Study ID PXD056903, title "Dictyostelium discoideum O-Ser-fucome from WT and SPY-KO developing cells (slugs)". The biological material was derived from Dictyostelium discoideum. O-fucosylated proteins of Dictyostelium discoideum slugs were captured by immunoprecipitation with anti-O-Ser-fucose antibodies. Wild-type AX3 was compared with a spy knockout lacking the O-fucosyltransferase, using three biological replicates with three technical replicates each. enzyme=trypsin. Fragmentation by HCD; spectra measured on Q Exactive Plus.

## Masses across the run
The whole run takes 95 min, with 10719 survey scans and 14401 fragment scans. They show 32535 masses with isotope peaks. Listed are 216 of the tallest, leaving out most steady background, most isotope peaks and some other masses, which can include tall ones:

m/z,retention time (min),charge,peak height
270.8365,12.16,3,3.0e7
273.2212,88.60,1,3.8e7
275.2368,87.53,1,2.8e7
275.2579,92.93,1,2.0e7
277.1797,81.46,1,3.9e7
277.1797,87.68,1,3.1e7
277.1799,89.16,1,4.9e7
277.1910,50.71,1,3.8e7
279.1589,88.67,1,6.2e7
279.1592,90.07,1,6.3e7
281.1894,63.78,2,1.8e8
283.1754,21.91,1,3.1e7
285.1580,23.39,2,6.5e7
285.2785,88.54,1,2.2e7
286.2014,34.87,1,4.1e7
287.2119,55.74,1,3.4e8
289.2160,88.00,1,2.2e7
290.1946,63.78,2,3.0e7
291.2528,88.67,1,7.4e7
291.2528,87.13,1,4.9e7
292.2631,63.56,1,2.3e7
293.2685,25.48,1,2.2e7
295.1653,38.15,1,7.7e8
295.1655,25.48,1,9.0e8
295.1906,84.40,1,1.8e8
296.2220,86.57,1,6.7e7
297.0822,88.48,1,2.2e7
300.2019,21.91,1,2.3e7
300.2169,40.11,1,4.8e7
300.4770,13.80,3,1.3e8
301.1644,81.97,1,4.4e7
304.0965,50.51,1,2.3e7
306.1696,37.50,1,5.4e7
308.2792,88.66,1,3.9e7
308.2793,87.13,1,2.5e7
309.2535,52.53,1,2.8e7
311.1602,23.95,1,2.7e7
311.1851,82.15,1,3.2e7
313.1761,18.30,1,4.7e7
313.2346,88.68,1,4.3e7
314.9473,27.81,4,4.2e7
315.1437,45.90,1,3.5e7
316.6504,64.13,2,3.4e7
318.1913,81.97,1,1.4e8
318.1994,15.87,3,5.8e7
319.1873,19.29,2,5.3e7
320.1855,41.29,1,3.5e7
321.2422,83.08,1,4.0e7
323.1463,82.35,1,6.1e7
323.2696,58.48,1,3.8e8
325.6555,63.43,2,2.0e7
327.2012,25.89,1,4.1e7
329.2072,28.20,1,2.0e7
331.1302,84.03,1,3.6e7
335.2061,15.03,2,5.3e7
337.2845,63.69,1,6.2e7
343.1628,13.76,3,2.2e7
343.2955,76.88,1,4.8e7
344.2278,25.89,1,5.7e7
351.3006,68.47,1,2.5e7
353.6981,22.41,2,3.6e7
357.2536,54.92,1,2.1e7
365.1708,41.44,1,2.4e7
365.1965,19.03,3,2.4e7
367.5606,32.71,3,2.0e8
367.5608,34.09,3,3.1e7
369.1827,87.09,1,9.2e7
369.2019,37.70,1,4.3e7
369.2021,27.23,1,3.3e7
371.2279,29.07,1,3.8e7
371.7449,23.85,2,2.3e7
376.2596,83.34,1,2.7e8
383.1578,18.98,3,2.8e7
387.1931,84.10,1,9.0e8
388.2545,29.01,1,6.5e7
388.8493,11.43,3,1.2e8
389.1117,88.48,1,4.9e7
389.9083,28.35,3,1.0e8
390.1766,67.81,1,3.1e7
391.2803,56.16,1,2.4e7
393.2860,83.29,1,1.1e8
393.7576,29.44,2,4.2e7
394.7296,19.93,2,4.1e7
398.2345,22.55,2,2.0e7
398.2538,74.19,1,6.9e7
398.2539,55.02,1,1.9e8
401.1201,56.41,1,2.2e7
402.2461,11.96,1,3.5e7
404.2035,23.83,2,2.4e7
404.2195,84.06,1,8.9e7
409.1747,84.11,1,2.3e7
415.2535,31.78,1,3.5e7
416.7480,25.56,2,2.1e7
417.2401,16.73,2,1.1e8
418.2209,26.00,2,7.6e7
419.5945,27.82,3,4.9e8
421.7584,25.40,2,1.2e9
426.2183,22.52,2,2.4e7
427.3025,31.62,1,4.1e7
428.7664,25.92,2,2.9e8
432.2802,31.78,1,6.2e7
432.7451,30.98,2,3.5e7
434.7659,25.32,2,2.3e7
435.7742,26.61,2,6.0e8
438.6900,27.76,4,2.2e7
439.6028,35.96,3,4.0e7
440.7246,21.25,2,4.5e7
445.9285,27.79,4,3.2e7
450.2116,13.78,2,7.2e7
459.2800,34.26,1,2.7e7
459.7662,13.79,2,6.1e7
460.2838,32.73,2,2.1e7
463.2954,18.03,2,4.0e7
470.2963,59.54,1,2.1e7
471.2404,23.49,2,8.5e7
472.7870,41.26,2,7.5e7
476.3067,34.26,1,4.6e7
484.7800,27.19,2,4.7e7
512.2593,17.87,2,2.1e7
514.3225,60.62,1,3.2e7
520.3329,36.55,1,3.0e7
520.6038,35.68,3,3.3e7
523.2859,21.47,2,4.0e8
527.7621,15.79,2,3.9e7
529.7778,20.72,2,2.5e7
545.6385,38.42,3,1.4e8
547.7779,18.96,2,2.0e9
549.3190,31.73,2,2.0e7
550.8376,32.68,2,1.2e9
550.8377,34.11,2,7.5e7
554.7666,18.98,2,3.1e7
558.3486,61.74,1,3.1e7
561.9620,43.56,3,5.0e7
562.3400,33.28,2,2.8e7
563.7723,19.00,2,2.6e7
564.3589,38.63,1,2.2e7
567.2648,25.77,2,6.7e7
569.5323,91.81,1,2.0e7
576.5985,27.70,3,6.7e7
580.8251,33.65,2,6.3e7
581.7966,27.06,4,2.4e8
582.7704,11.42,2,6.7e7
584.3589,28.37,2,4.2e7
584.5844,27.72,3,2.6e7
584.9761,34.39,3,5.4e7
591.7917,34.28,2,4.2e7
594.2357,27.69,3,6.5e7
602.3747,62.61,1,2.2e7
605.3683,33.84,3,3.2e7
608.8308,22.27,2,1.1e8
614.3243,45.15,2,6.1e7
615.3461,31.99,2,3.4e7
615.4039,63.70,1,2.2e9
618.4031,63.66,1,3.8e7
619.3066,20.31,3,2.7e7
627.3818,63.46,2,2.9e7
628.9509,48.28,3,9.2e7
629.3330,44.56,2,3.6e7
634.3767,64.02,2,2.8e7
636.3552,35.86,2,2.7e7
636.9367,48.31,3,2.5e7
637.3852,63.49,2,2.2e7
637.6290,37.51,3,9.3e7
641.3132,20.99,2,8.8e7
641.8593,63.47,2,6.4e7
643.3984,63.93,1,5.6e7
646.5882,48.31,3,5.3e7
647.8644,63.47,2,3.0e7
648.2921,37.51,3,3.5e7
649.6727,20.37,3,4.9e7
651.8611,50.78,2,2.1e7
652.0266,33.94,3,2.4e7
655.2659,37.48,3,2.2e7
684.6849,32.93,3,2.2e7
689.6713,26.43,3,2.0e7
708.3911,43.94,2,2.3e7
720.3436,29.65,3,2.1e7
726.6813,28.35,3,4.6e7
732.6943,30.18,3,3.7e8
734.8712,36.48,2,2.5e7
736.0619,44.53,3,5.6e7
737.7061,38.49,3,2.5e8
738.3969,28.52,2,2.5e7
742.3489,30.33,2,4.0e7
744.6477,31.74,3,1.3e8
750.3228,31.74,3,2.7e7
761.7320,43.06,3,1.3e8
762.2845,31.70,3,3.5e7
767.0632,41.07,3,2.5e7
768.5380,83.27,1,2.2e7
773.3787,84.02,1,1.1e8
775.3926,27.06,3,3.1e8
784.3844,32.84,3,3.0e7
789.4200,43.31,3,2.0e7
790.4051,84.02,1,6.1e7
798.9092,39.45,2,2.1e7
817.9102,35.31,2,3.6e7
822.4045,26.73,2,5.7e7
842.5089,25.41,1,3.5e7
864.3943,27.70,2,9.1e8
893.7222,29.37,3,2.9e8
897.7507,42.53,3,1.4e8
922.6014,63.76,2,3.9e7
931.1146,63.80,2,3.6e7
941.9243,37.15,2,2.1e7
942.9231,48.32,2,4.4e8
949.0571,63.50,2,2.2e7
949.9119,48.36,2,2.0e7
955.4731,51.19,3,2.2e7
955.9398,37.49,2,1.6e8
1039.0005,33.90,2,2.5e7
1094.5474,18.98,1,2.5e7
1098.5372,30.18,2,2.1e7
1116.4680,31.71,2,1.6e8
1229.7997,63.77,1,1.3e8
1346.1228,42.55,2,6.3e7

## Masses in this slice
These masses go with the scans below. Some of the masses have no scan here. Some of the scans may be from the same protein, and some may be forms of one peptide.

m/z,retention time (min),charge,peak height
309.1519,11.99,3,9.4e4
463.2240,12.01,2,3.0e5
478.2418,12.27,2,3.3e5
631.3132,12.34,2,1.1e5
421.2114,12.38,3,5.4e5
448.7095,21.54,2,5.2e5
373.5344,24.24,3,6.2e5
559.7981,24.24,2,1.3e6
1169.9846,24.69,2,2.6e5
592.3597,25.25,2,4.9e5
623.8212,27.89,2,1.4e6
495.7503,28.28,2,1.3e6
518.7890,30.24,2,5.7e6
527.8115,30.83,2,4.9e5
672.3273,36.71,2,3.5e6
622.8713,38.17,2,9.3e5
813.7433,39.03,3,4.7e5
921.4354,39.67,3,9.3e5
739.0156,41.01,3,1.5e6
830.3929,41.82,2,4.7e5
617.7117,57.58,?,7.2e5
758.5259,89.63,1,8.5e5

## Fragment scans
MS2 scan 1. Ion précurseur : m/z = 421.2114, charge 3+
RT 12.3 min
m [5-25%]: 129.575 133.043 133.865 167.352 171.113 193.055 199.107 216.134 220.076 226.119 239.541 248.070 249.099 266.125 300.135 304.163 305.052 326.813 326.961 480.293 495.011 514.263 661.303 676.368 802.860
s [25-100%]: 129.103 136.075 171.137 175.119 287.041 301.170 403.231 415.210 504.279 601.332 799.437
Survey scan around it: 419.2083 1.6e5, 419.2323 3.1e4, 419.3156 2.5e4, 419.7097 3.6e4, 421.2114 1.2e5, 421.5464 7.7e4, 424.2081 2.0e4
Sequences that fit: {"C[+57.0215]SSKPTPTVER": "firm"}
Protein: MRH domain-containing protein (DDB_G0275195, Q553Z2)
Explained peaks: a1 133.04 | internal-PT-CO 171.11 | y1 175.12 | internal-PT 199.11 | internal-SK 216.13 | a2 220.08 | b2 248.07 | y5++ 301.17 | y2 304.16 | y3 403.23 | precursor-H2O+++ 415.21 | y4 504.28 | y5 601.33 | b6 661.30 | y7 799.44

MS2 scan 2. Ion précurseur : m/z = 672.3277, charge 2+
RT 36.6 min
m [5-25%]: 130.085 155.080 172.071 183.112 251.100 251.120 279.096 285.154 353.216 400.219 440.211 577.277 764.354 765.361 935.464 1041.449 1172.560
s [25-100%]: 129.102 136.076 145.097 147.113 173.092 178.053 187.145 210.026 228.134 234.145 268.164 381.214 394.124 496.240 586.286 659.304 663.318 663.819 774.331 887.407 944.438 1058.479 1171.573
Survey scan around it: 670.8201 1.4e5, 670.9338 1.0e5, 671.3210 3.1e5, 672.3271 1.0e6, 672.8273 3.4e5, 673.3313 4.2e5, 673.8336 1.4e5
Sequences that fit: {"ATLNGLDYDFSK": "firm"}
Protein: MRH domain-containing protein (DDB_G0275195, Q553Z2)
Explained peaks: y1-H2O 129.10 | y1-NH3 130.09 | Y immonium 136.08 | a2 145.10 | y1 147.11 | b2-H2O 155.08 | internal-NG 172.07 | b2 173.09 | internal-LN 228.13 | y2 234.15 | internal-DY-CO 251.10 | b3-H2O 268.16 | internal-DY 279.10 | internal-LNG 285.15 | y3 381.21 | internal-DYD 394.12 | b4 400.22 | b5-NH3 440.21 | y4 496.24 | y10-H2O++ 577.28 | y10++ 586.29 | y5 659.30 | precursor-H2O++ 663.32 | precursor-NH3++ 663.82 | y6 774.33 | y7 887.41 | y8 944.44 | y9-NH3 1041.45 | y9 1058.48 | y10 1171.57

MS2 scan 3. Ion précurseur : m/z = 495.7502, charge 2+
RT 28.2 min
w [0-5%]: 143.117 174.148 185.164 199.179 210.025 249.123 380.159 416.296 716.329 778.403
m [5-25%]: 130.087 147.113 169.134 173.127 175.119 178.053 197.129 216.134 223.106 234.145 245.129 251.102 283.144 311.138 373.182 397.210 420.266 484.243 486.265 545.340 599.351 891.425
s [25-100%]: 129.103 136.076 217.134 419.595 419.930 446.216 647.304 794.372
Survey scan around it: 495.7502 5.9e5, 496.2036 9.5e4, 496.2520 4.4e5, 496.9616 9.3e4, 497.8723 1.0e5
Sequences that fit: {"VPFYSYSK": "firm"}
Protein: MRH domain-containing protein (DDB_G0275195, Q553Z2)
Explained peaks: y1-H2O 129.10 | y1-NH3 130.09 | Y immonium 136.08 | y1 147.11 | a2 169.13 | b2 197.13 | y2-H2O 216.13 | internal-PF-CO 217.13 | internal-YS-CO 223.11 | y2 234.15 | internal-PF 245.13 | internal-YS 251.10 | internal-FY-CO 283.14 | internal-FY 311.14 | y3 397.21 | y7++ 446.22 | y4 484.24 | y5 647.30 | y6 794.37 | y7 891.43

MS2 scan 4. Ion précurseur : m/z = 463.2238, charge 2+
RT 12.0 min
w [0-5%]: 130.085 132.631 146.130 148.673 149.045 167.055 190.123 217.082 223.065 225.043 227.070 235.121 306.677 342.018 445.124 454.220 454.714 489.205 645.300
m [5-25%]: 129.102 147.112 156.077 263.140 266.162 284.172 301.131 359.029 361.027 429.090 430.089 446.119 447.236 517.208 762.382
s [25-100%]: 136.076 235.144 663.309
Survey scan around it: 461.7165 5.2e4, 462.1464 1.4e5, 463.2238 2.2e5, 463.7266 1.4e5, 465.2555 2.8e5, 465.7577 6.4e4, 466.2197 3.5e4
Sequences that fit: {"YVSEYHK": "good"}
Protein: Large ribosomal subunit protein uL30 (rpl7, P11874)
Explained peaks: y1-H2O 129.10 | y1-NH3 130.09 | Y immonium 136.08 | y1 147.11 | internal-SE 217.08 | a2 235.14 | b2 263.14 | y2-H2O 266.16 | y2 284.17 | internal-YH 301.13 | y3 447.24 | precursor-H2O++ 454.22 | precursor-NH3++ 454.71 | internal-SEYH 517.21 | y5-H2O 645.30 | y5 663.31 | y6 762.38

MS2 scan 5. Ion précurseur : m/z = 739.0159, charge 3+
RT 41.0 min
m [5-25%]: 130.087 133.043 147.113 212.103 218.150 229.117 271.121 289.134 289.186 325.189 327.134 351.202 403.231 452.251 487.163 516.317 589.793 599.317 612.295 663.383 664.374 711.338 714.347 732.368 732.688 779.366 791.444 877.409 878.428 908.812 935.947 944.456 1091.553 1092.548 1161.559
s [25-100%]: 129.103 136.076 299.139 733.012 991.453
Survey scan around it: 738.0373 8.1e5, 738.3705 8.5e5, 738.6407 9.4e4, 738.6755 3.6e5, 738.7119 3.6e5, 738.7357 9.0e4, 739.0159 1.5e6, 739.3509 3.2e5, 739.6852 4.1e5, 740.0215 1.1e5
Sequences that fit: {"YYC[+57.0215]KPNLNGLNYDFTGFK isolated at M+1": "firm"}
Protein: MRH domain-containing protein (DDB_G0275195, Q553Z2)
Explained peaks: y1-H2O 129.10 | y1-NH3 130.09 | C(cam) immonium 133.04 | Y immonium 136.08 | y1 147.11 | internal-PN 212.10 | internal-C[+57.0215]K 289.13 | a2 299.14 | internal-PNL 325.19 | b2 327.13 | y3 351.20 | y4 452.25 | b3 487.16 | y5 599.32 | b10++ 612.30 | y6 714.35 | precursor-NH3+++ 733.01 | y7 877.41 | y16-NH3++ 935.95 | y16++ 944.46 | y8 991.45 | y10 1161.56

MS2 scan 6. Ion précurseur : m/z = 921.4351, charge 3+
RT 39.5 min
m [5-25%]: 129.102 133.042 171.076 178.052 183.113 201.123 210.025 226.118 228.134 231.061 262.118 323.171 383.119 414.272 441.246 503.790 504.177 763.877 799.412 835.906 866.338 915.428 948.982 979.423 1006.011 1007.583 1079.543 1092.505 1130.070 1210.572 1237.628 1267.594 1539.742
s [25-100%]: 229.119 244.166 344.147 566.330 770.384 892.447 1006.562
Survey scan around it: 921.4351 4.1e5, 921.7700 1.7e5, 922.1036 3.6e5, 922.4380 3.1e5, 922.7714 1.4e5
Sequences that fit: {"IDDC[+57.0215]TFNILMSGSAAC[+57.0215]PTNKPPQPK": "firm"}
Protein: MRH domain-containing protein (DDB_G0275195, Q553Z2)
Explained peaks: y1-H2O 129.10 | C(cam) immonium 133.04 | a2 201.12 | internal-PQ 226.12 | internal-NI 228.13 | b2 229.12 | internal-DD 231.06 | y2 244.17 | internal-FN 262.12 | internal-PPQ 323.17 | b3 344.15 | internal-PTNK 441.25 | y9++ 503.79 | b4 504.18 | y5 566.33 | y15++ 770.38 | y16++ 835.91 | b7 866.34 | y17++ 892.45 | precursor-H2O+++ 915.43 | y18++ 948.98 | b8 979.42 | y19++ 1006.01 | y9 1006.56 | y20++ 1079.54 | b9 1092.51 | y21++ 1130.07 | y11 1237.63 | y23++ 1267.59

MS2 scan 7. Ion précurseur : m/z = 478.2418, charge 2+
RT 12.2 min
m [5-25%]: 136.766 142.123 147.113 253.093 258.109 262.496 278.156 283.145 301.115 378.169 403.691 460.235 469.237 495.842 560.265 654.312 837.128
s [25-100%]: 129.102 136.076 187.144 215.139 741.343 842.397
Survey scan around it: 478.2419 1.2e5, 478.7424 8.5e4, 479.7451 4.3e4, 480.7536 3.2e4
Sequences that fit: {"ITSTSSTMK": "firm"}
Protein: MRH domain-containing protein (DDB_G0275195, Q553Z2)
Explained peaks: y1-H2O 129.10 | y1 147.11 | a2 187.14 | b2 215.14 | y2 278.16 | precursor-H2O++ 469.24 | y6 654.31 | y7 741.34 | y8 842.40

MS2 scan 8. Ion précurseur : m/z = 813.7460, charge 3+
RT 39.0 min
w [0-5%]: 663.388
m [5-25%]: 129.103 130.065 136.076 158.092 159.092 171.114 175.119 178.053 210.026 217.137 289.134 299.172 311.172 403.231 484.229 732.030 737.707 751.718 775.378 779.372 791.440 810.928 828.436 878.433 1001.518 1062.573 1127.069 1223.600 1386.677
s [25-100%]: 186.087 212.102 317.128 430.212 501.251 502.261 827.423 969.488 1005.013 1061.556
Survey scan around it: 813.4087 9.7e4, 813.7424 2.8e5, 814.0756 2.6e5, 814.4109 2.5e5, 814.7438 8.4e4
Sequences that fit: {"NAMLAPNVQLYSATHPIDPTER isolated at M+1": "good"}
Protein: Putative acetyltransferase DDB_G0275913 (DDB_G0275913, Q552S7)
Explained peaks: Y immonium 136.08 | a2 158.09 | y1 175.12 | b2 186.09 | internal-PN 212.10 | a3 289.13 | internal-PNV 311.17 | b3 317.13 | b4 430.21 | b5 501.25 | y4 502.26 | y20+++ 751.72 | y7 827.42 | y17++ 969.49 | y18++ 1005.01 | y19++ 1061.56 | y20++ 1127.07 | y11 1223.60

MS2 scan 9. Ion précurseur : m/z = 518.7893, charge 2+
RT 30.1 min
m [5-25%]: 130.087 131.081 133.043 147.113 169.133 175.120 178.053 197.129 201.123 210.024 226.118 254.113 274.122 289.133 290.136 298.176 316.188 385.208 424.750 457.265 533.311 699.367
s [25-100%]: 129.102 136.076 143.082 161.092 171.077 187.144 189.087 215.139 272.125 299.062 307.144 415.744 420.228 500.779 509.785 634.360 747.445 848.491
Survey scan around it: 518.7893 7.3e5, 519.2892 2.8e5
Sequences that fit: {"STTITLLC[+57.0215]K": "firm"}
Protein: MRH domain-containing protein (DDB_G0275195, Q553Z2)
Explained peaks: y1-H2O 129.10 | y1-NH3 130.09 | C(cam) immonium 133.04 | y1 147.11 | a2 161.09 | b2-H2O 171.08 | internal-TI-CO 187.14 | b2 189.09 | internal-TI-H2O 197.13 | internal-TI 215.14 | b3-H2O 272.13 | internal-LC[+57.0215] 274.12 | y2-H2O 289.13 | b3 290.14 | internal-TTI-H2O 298.18 | y2 307.14 | internal-TTI 316.19 | b4-H2O 385.21 | y7-H2O++ 415.74 | y3 420.23 | y7++ 424.75 | precursor-H2O++ 509.79 | y4 533.31 | y5 634.36 | y6 747.45 | y7 848.49

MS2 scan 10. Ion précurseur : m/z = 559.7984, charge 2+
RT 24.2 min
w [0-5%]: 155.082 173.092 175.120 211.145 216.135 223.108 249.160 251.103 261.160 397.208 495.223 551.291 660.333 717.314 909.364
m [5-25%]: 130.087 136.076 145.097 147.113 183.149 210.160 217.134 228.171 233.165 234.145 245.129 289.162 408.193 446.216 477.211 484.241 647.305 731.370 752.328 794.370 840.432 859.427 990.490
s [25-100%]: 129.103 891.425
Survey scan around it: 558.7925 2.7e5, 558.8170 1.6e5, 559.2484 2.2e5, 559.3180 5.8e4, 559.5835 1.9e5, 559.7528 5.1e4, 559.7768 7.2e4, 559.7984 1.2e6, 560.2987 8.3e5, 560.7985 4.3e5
Against scan 3, this peptide measures about 128.10 Da heavier. Shared peaks include scan 3's y1, y2, y3, y4, y5, y6, y7 and y7++.
Sequences that fit: {"KVPFYSYSK": "firm"}
Protein: MRH domain-containing protein (DDB_G0275195, Q553Z2)
Explained peaks: y1-H2O 129.10 | y1-NH3 130.09 | Y immonium 136.08 | y1 147.11 | b2-H2O 210.16 | b2-NH3 211.15 | y2-H2O 216.14 | internal-PF-CO 217.13 | internal-YS-CO 223.11 | b2 228.17 | y2 234.15 | internal-PF 245.13 | internal-YS 251.10 | y3 397.21 | internal-PFY 408.19 | y7++ 446.22 | y4 484.24 | internal-PFYS 495.22 | precursor-NH3++ 551.29 | y5 647.31 | y6 794.37 | y7 891.43 | y8 990.49

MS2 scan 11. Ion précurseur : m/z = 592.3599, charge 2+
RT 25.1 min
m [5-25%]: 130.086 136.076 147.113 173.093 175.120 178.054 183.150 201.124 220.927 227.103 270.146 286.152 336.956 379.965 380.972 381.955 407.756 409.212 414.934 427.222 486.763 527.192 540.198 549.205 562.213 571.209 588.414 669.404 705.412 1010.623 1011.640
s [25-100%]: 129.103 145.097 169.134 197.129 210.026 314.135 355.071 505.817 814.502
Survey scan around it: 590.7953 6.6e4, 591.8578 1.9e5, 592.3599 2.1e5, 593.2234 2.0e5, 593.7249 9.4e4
Sequences that fit: {"TAPVPESILKK isolated at M+1": "firm"}
Protein: Large ribosomal subunit protein uL30 (rpl7, P11874)
Explained peaks: y1-H2O 129.10 | y1-NH3 130.09 | a2 145.10 | y1 147.11 | b2 173.09 | b3 270.15 | internal-PES 314.14 | y7++ 407.76 | internal-PESI 427.22 | y9++ 505.82 | y5 588.41 | y7 814.50 | y9 1010.62

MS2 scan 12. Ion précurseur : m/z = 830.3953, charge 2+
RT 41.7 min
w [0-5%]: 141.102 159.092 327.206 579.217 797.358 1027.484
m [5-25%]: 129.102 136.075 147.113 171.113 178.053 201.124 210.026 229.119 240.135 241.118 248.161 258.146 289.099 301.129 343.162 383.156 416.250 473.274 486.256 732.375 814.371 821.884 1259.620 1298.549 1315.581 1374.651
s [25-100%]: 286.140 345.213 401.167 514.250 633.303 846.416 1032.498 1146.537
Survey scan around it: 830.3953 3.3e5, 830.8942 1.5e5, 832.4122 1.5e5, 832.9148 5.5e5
Sequences that fit: {"DGIDINWNVC[+57.0215]GAPTK": "firm"}
Protein: MRH domain-containing protein (DDB_G0275195, Q553Z2)
Explained peaks: y1-H2O 129.10 | y1 147.11 | W immonium 159.09 | internal-GI 171.11 | internal-ID-CO 201.12 | internal-ID 229.12 | y2 248.16 | a3 258.15 | b3 286.14 | internal-C[+57.0215]GA 289.10 | internal-NW 301.13 | y3-H2O 327.21 | internal-DIN 343.16 | y3 345.21 | b4-H2O 383.16 | b4 401.17 | y4 416.25 | y5 473.27 | a5 486.26 | b5 514.25 | y6 633.30 | y7 732.38 | b7 814.37 | precursor-NH3++ 821.88 | y8 846.42 | b9 1027.48 | y9 1032.50 | y10 1146.54 | y11 1259.62 | b12-NH3 1298.55 | b12 1315.58 | y12 1374.65

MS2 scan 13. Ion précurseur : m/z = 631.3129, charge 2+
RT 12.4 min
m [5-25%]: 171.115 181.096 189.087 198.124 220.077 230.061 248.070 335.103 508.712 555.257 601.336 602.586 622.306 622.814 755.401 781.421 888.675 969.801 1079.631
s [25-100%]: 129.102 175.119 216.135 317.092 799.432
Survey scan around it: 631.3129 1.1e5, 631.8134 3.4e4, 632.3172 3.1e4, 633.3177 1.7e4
The same neutral mass as scan 1, at another charge and at about the same time. The peaks in common include that scan's b2, y1, y5 and y7.
Sequences that fit: {"C[+57.0215]SSKPTPTVER": "firm"}
Protein: MRH domain-containing protein (DDB_G0275195, Q553Z2)
Explained peaks: y1 175.12 | internal-SK-H2O 198.12 | internal-SK 216.14 | a2 220.08 | b2-H2O 230.06 | b2 248.07 | b3-H2O 317.09 | b3 335.10 | y5 601.34 | precursor-H2O++ 622.31 | precursor-H2O++ iso1 622.81 | y7-H2O 781.42 | y7 799.43

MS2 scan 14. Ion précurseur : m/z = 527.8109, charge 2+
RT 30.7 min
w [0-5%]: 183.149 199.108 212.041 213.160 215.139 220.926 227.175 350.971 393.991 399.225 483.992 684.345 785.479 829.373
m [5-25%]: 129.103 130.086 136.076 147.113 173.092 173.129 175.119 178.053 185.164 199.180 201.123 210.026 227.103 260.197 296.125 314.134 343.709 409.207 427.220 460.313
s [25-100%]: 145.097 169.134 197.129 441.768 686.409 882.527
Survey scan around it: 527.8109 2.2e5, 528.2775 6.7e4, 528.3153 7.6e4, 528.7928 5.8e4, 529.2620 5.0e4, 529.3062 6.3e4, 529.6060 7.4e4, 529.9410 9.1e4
Sequences that fit: {"TAPVPESILK": "firm"}
Protein: Large ribosomal subunit protein uL30 (rpl7, P11874)
Explained peaks: y1-H2O 129.10 | y1-NH3 130.09 | a2 145.10 | y1 147.11 | internal-PV-CO 169.13 | b2 173.09 | internal-SI-CO 173.13 | internal-PV 197.13 | internal-PE-CO 199.11 | internal-IL-CO 199.18 | internal-SI 201.12 | internal-PE 227.10 | internal-IL 227.18 | y2 260.20 | internal-PES-H2O 296.13 | internal-PES 314.13 | y6++ 343.71 | internal-PESI 427.22 | y8++ 441.77 | y4 460.31 | y6 686.41 | y7 785.48 | y8 882.53

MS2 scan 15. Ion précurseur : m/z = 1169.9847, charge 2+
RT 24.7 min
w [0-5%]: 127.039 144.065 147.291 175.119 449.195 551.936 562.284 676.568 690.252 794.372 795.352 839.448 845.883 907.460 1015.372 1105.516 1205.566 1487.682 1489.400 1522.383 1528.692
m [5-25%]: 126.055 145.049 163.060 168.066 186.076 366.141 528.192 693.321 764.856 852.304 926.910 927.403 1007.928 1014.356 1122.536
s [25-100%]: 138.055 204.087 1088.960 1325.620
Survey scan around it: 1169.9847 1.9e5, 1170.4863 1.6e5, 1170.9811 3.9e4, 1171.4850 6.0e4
Sequences that fit: {"TN[+1216.4229]ITMLC[+57.0215]NR": "good"}
Protein: MRH domain-containing protein (DDB_G0275195, Q553Z2)
Explained peaks: HexNAc fragment oxonium 138.06 | HexNAc fragment oxonium 144.07 | HexNAc-2H2O oxonium 168.07 | y1 175.12 | HexNAc-H2O oxonium 186.08 | HexNAc oxonium 204.09 | HexHexNAc oxonium 366.14 | y3 449.20 | Hex2HexNAc oxonium 528.19 | y4 562.28 | y5 693.32 | Y2++ 764.86 | y6 794.37 | Y3++ 845.88 | y7 907.46 | Y4++ 926.91 | Y5++ 1007.93 | Y0 1122.54 | Y1 1325.62 | Y2 1528.69

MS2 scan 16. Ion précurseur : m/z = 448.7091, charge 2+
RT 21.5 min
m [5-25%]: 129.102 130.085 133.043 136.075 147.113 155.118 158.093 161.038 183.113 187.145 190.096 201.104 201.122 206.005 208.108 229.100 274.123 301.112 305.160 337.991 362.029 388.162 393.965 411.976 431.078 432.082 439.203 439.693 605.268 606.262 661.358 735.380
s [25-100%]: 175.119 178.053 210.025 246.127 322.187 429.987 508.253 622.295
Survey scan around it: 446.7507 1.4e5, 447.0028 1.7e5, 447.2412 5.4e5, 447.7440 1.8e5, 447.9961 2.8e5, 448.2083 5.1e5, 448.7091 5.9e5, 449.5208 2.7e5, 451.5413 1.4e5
Sequences that fit: {"C[+57.0215]LNGEFR isolated at M+1": "firm"}
Protein: MRH domain-containing protein (DDB_G0275195, Q553Z2)
Explained peaks: a1 133.04 | y1-NH3 158.09 | y1 175.12 | a2 246.13 | b2 274.12 | y2-NH3 305.16 | y2 322.19 | b3 388.16 | precursor-H2O++ 439.20 | precursor-NH3++ 439.69 | y4 508.25 | y5-NH3 605.27 | y5 622.30 | y6 735.38

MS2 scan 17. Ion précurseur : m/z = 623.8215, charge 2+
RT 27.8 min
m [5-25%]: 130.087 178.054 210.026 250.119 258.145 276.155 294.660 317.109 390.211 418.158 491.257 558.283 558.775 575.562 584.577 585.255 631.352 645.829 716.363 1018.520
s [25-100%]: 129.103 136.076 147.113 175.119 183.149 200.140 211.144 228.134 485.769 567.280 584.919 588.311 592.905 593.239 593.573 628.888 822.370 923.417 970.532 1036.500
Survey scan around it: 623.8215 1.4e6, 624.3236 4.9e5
Sequences that fit: {"IPLTSNDMVEK": "firm"}
Protein: Large ribosomal subunit protein uL30 (rpl7, P11874)
Explained peaks: y1-H2O 129.10 | y1-NH3 130.09 | y1 147.11 | a2 183.15 | b2 211.14 | y2-H2O 258.15 | y2 276.16 | internal-SND 317.11 | internal-TSND 418.16 | y10++ 567.28 | y7 822.37 | y8 923.42 | y9 1036.50

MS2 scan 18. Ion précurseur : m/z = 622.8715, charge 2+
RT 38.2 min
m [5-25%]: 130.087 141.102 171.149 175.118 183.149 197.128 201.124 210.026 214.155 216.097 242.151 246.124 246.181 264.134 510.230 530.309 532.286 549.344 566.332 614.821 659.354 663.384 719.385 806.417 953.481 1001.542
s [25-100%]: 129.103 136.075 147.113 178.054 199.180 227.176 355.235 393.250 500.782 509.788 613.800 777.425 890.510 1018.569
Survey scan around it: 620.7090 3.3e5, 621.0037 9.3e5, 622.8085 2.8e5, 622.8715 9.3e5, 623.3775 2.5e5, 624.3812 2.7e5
Sequences that fit: {"LLQLNNGVFVK": "firm"}
Protein: Large ribosomal subunit protein uL30 (rpl7, P11874)
Explained peaks: y1-H2O 129.10 | y1-NH3 130.09 | y1 147.11 | a2 199.18 | internal-LQ-CO 214.16 | b2 227.18 | internal-LQ 242.15 | y2 246.18 | b3 355.24 | y3 393.25 | y9++ 509.79 | y5 549.34 | y10++ 566.33 | y6 663.38 | y7 777.43 | y8 890.51 | y9-NH3 1001.54 | y9 1018.57

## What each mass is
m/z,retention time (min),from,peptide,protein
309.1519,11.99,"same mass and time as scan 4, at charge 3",YVSEYHK,rpl7
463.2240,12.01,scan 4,YVSEYHK,rpl7
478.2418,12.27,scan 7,ITSTSSTMK,MRH domain-containing protein (Q553Z2)
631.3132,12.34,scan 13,C[+57.0215]SSKPTPTVER,MRH domain-containing protein (Q553Z2)
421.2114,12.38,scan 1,C[+57.0215]SSKPTPTVER,MRH domain-containing protein (Q553Z2)
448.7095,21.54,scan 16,C[+57.0215]LNGEFR isolated at M+1,MRH domain-containing protein (Q553Z2)
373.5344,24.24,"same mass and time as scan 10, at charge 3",KVPFYSYSK,MRH domain-containing protein (Q553Z2)
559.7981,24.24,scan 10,KVPFYSYSK,MRH domain-containing protein (Q553Z2)
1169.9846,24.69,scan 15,TN[+1216.4229]ITMLC[+57.0215]NR,MRH domain-containing protein (Q553Z2)
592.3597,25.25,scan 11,TAPVPESILKK isolated at M+1,rpl7
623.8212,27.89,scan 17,IPLTSNDMVEK,rpl7
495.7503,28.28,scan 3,VPFYSYSK,MRH domain-containing protein (Q553Z2)
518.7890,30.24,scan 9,STTITLLC[+57.0215]K,MRH domain-containing protein (Q553Z2)
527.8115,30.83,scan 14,TAPVPESILK,rpl7
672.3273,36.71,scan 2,ATLNGLDYDFSK,MRH domain-containing protein (Q553Z2)
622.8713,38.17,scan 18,LLQLNNGVFVK,rpl7
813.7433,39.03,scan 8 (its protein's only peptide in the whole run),NAMLAPNVQLYSATHPIDPTER isolated at M+1,DDB_G0275913 (rests on one peptide)
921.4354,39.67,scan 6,IDDC[+57.0215]TFNILMSGSAAC[+57.0215]PTNKPPQPK,MRH domain-containing protein (Q553Z2)
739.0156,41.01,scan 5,YYC[+57.0215]KPNLNGLNYDFTGFK isolated at M+1,MRH domain-containing protein (Q553Z2)
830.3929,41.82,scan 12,DGIDINWNVC[+57.0215]GAPTK,MRH domain-containing protein (Q553Z2)
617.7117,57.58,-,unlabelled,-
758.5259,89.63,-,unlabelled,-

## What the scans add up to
- Scans 1, 2, 3, 5, 6, 7, 9, 10, 12, 13, 15 and 16: 11 peptides of MRH domain-containing protein (DDB_G0275195, Q553Z2). These scans cover residues 33-44, 114-120, 122-130, 184-207, 241-249, 265-275, 279-303, 307-324 and 404-412 of its 1213 residues.
- Scans 4, 11, 14, 17 and 18: 5 peptides of Large ribosomal subunit protein uL30 (rpl7, P11874). These scans cover residues 9-19, 55-61, 112-122 and 165-175 of its 246 residues.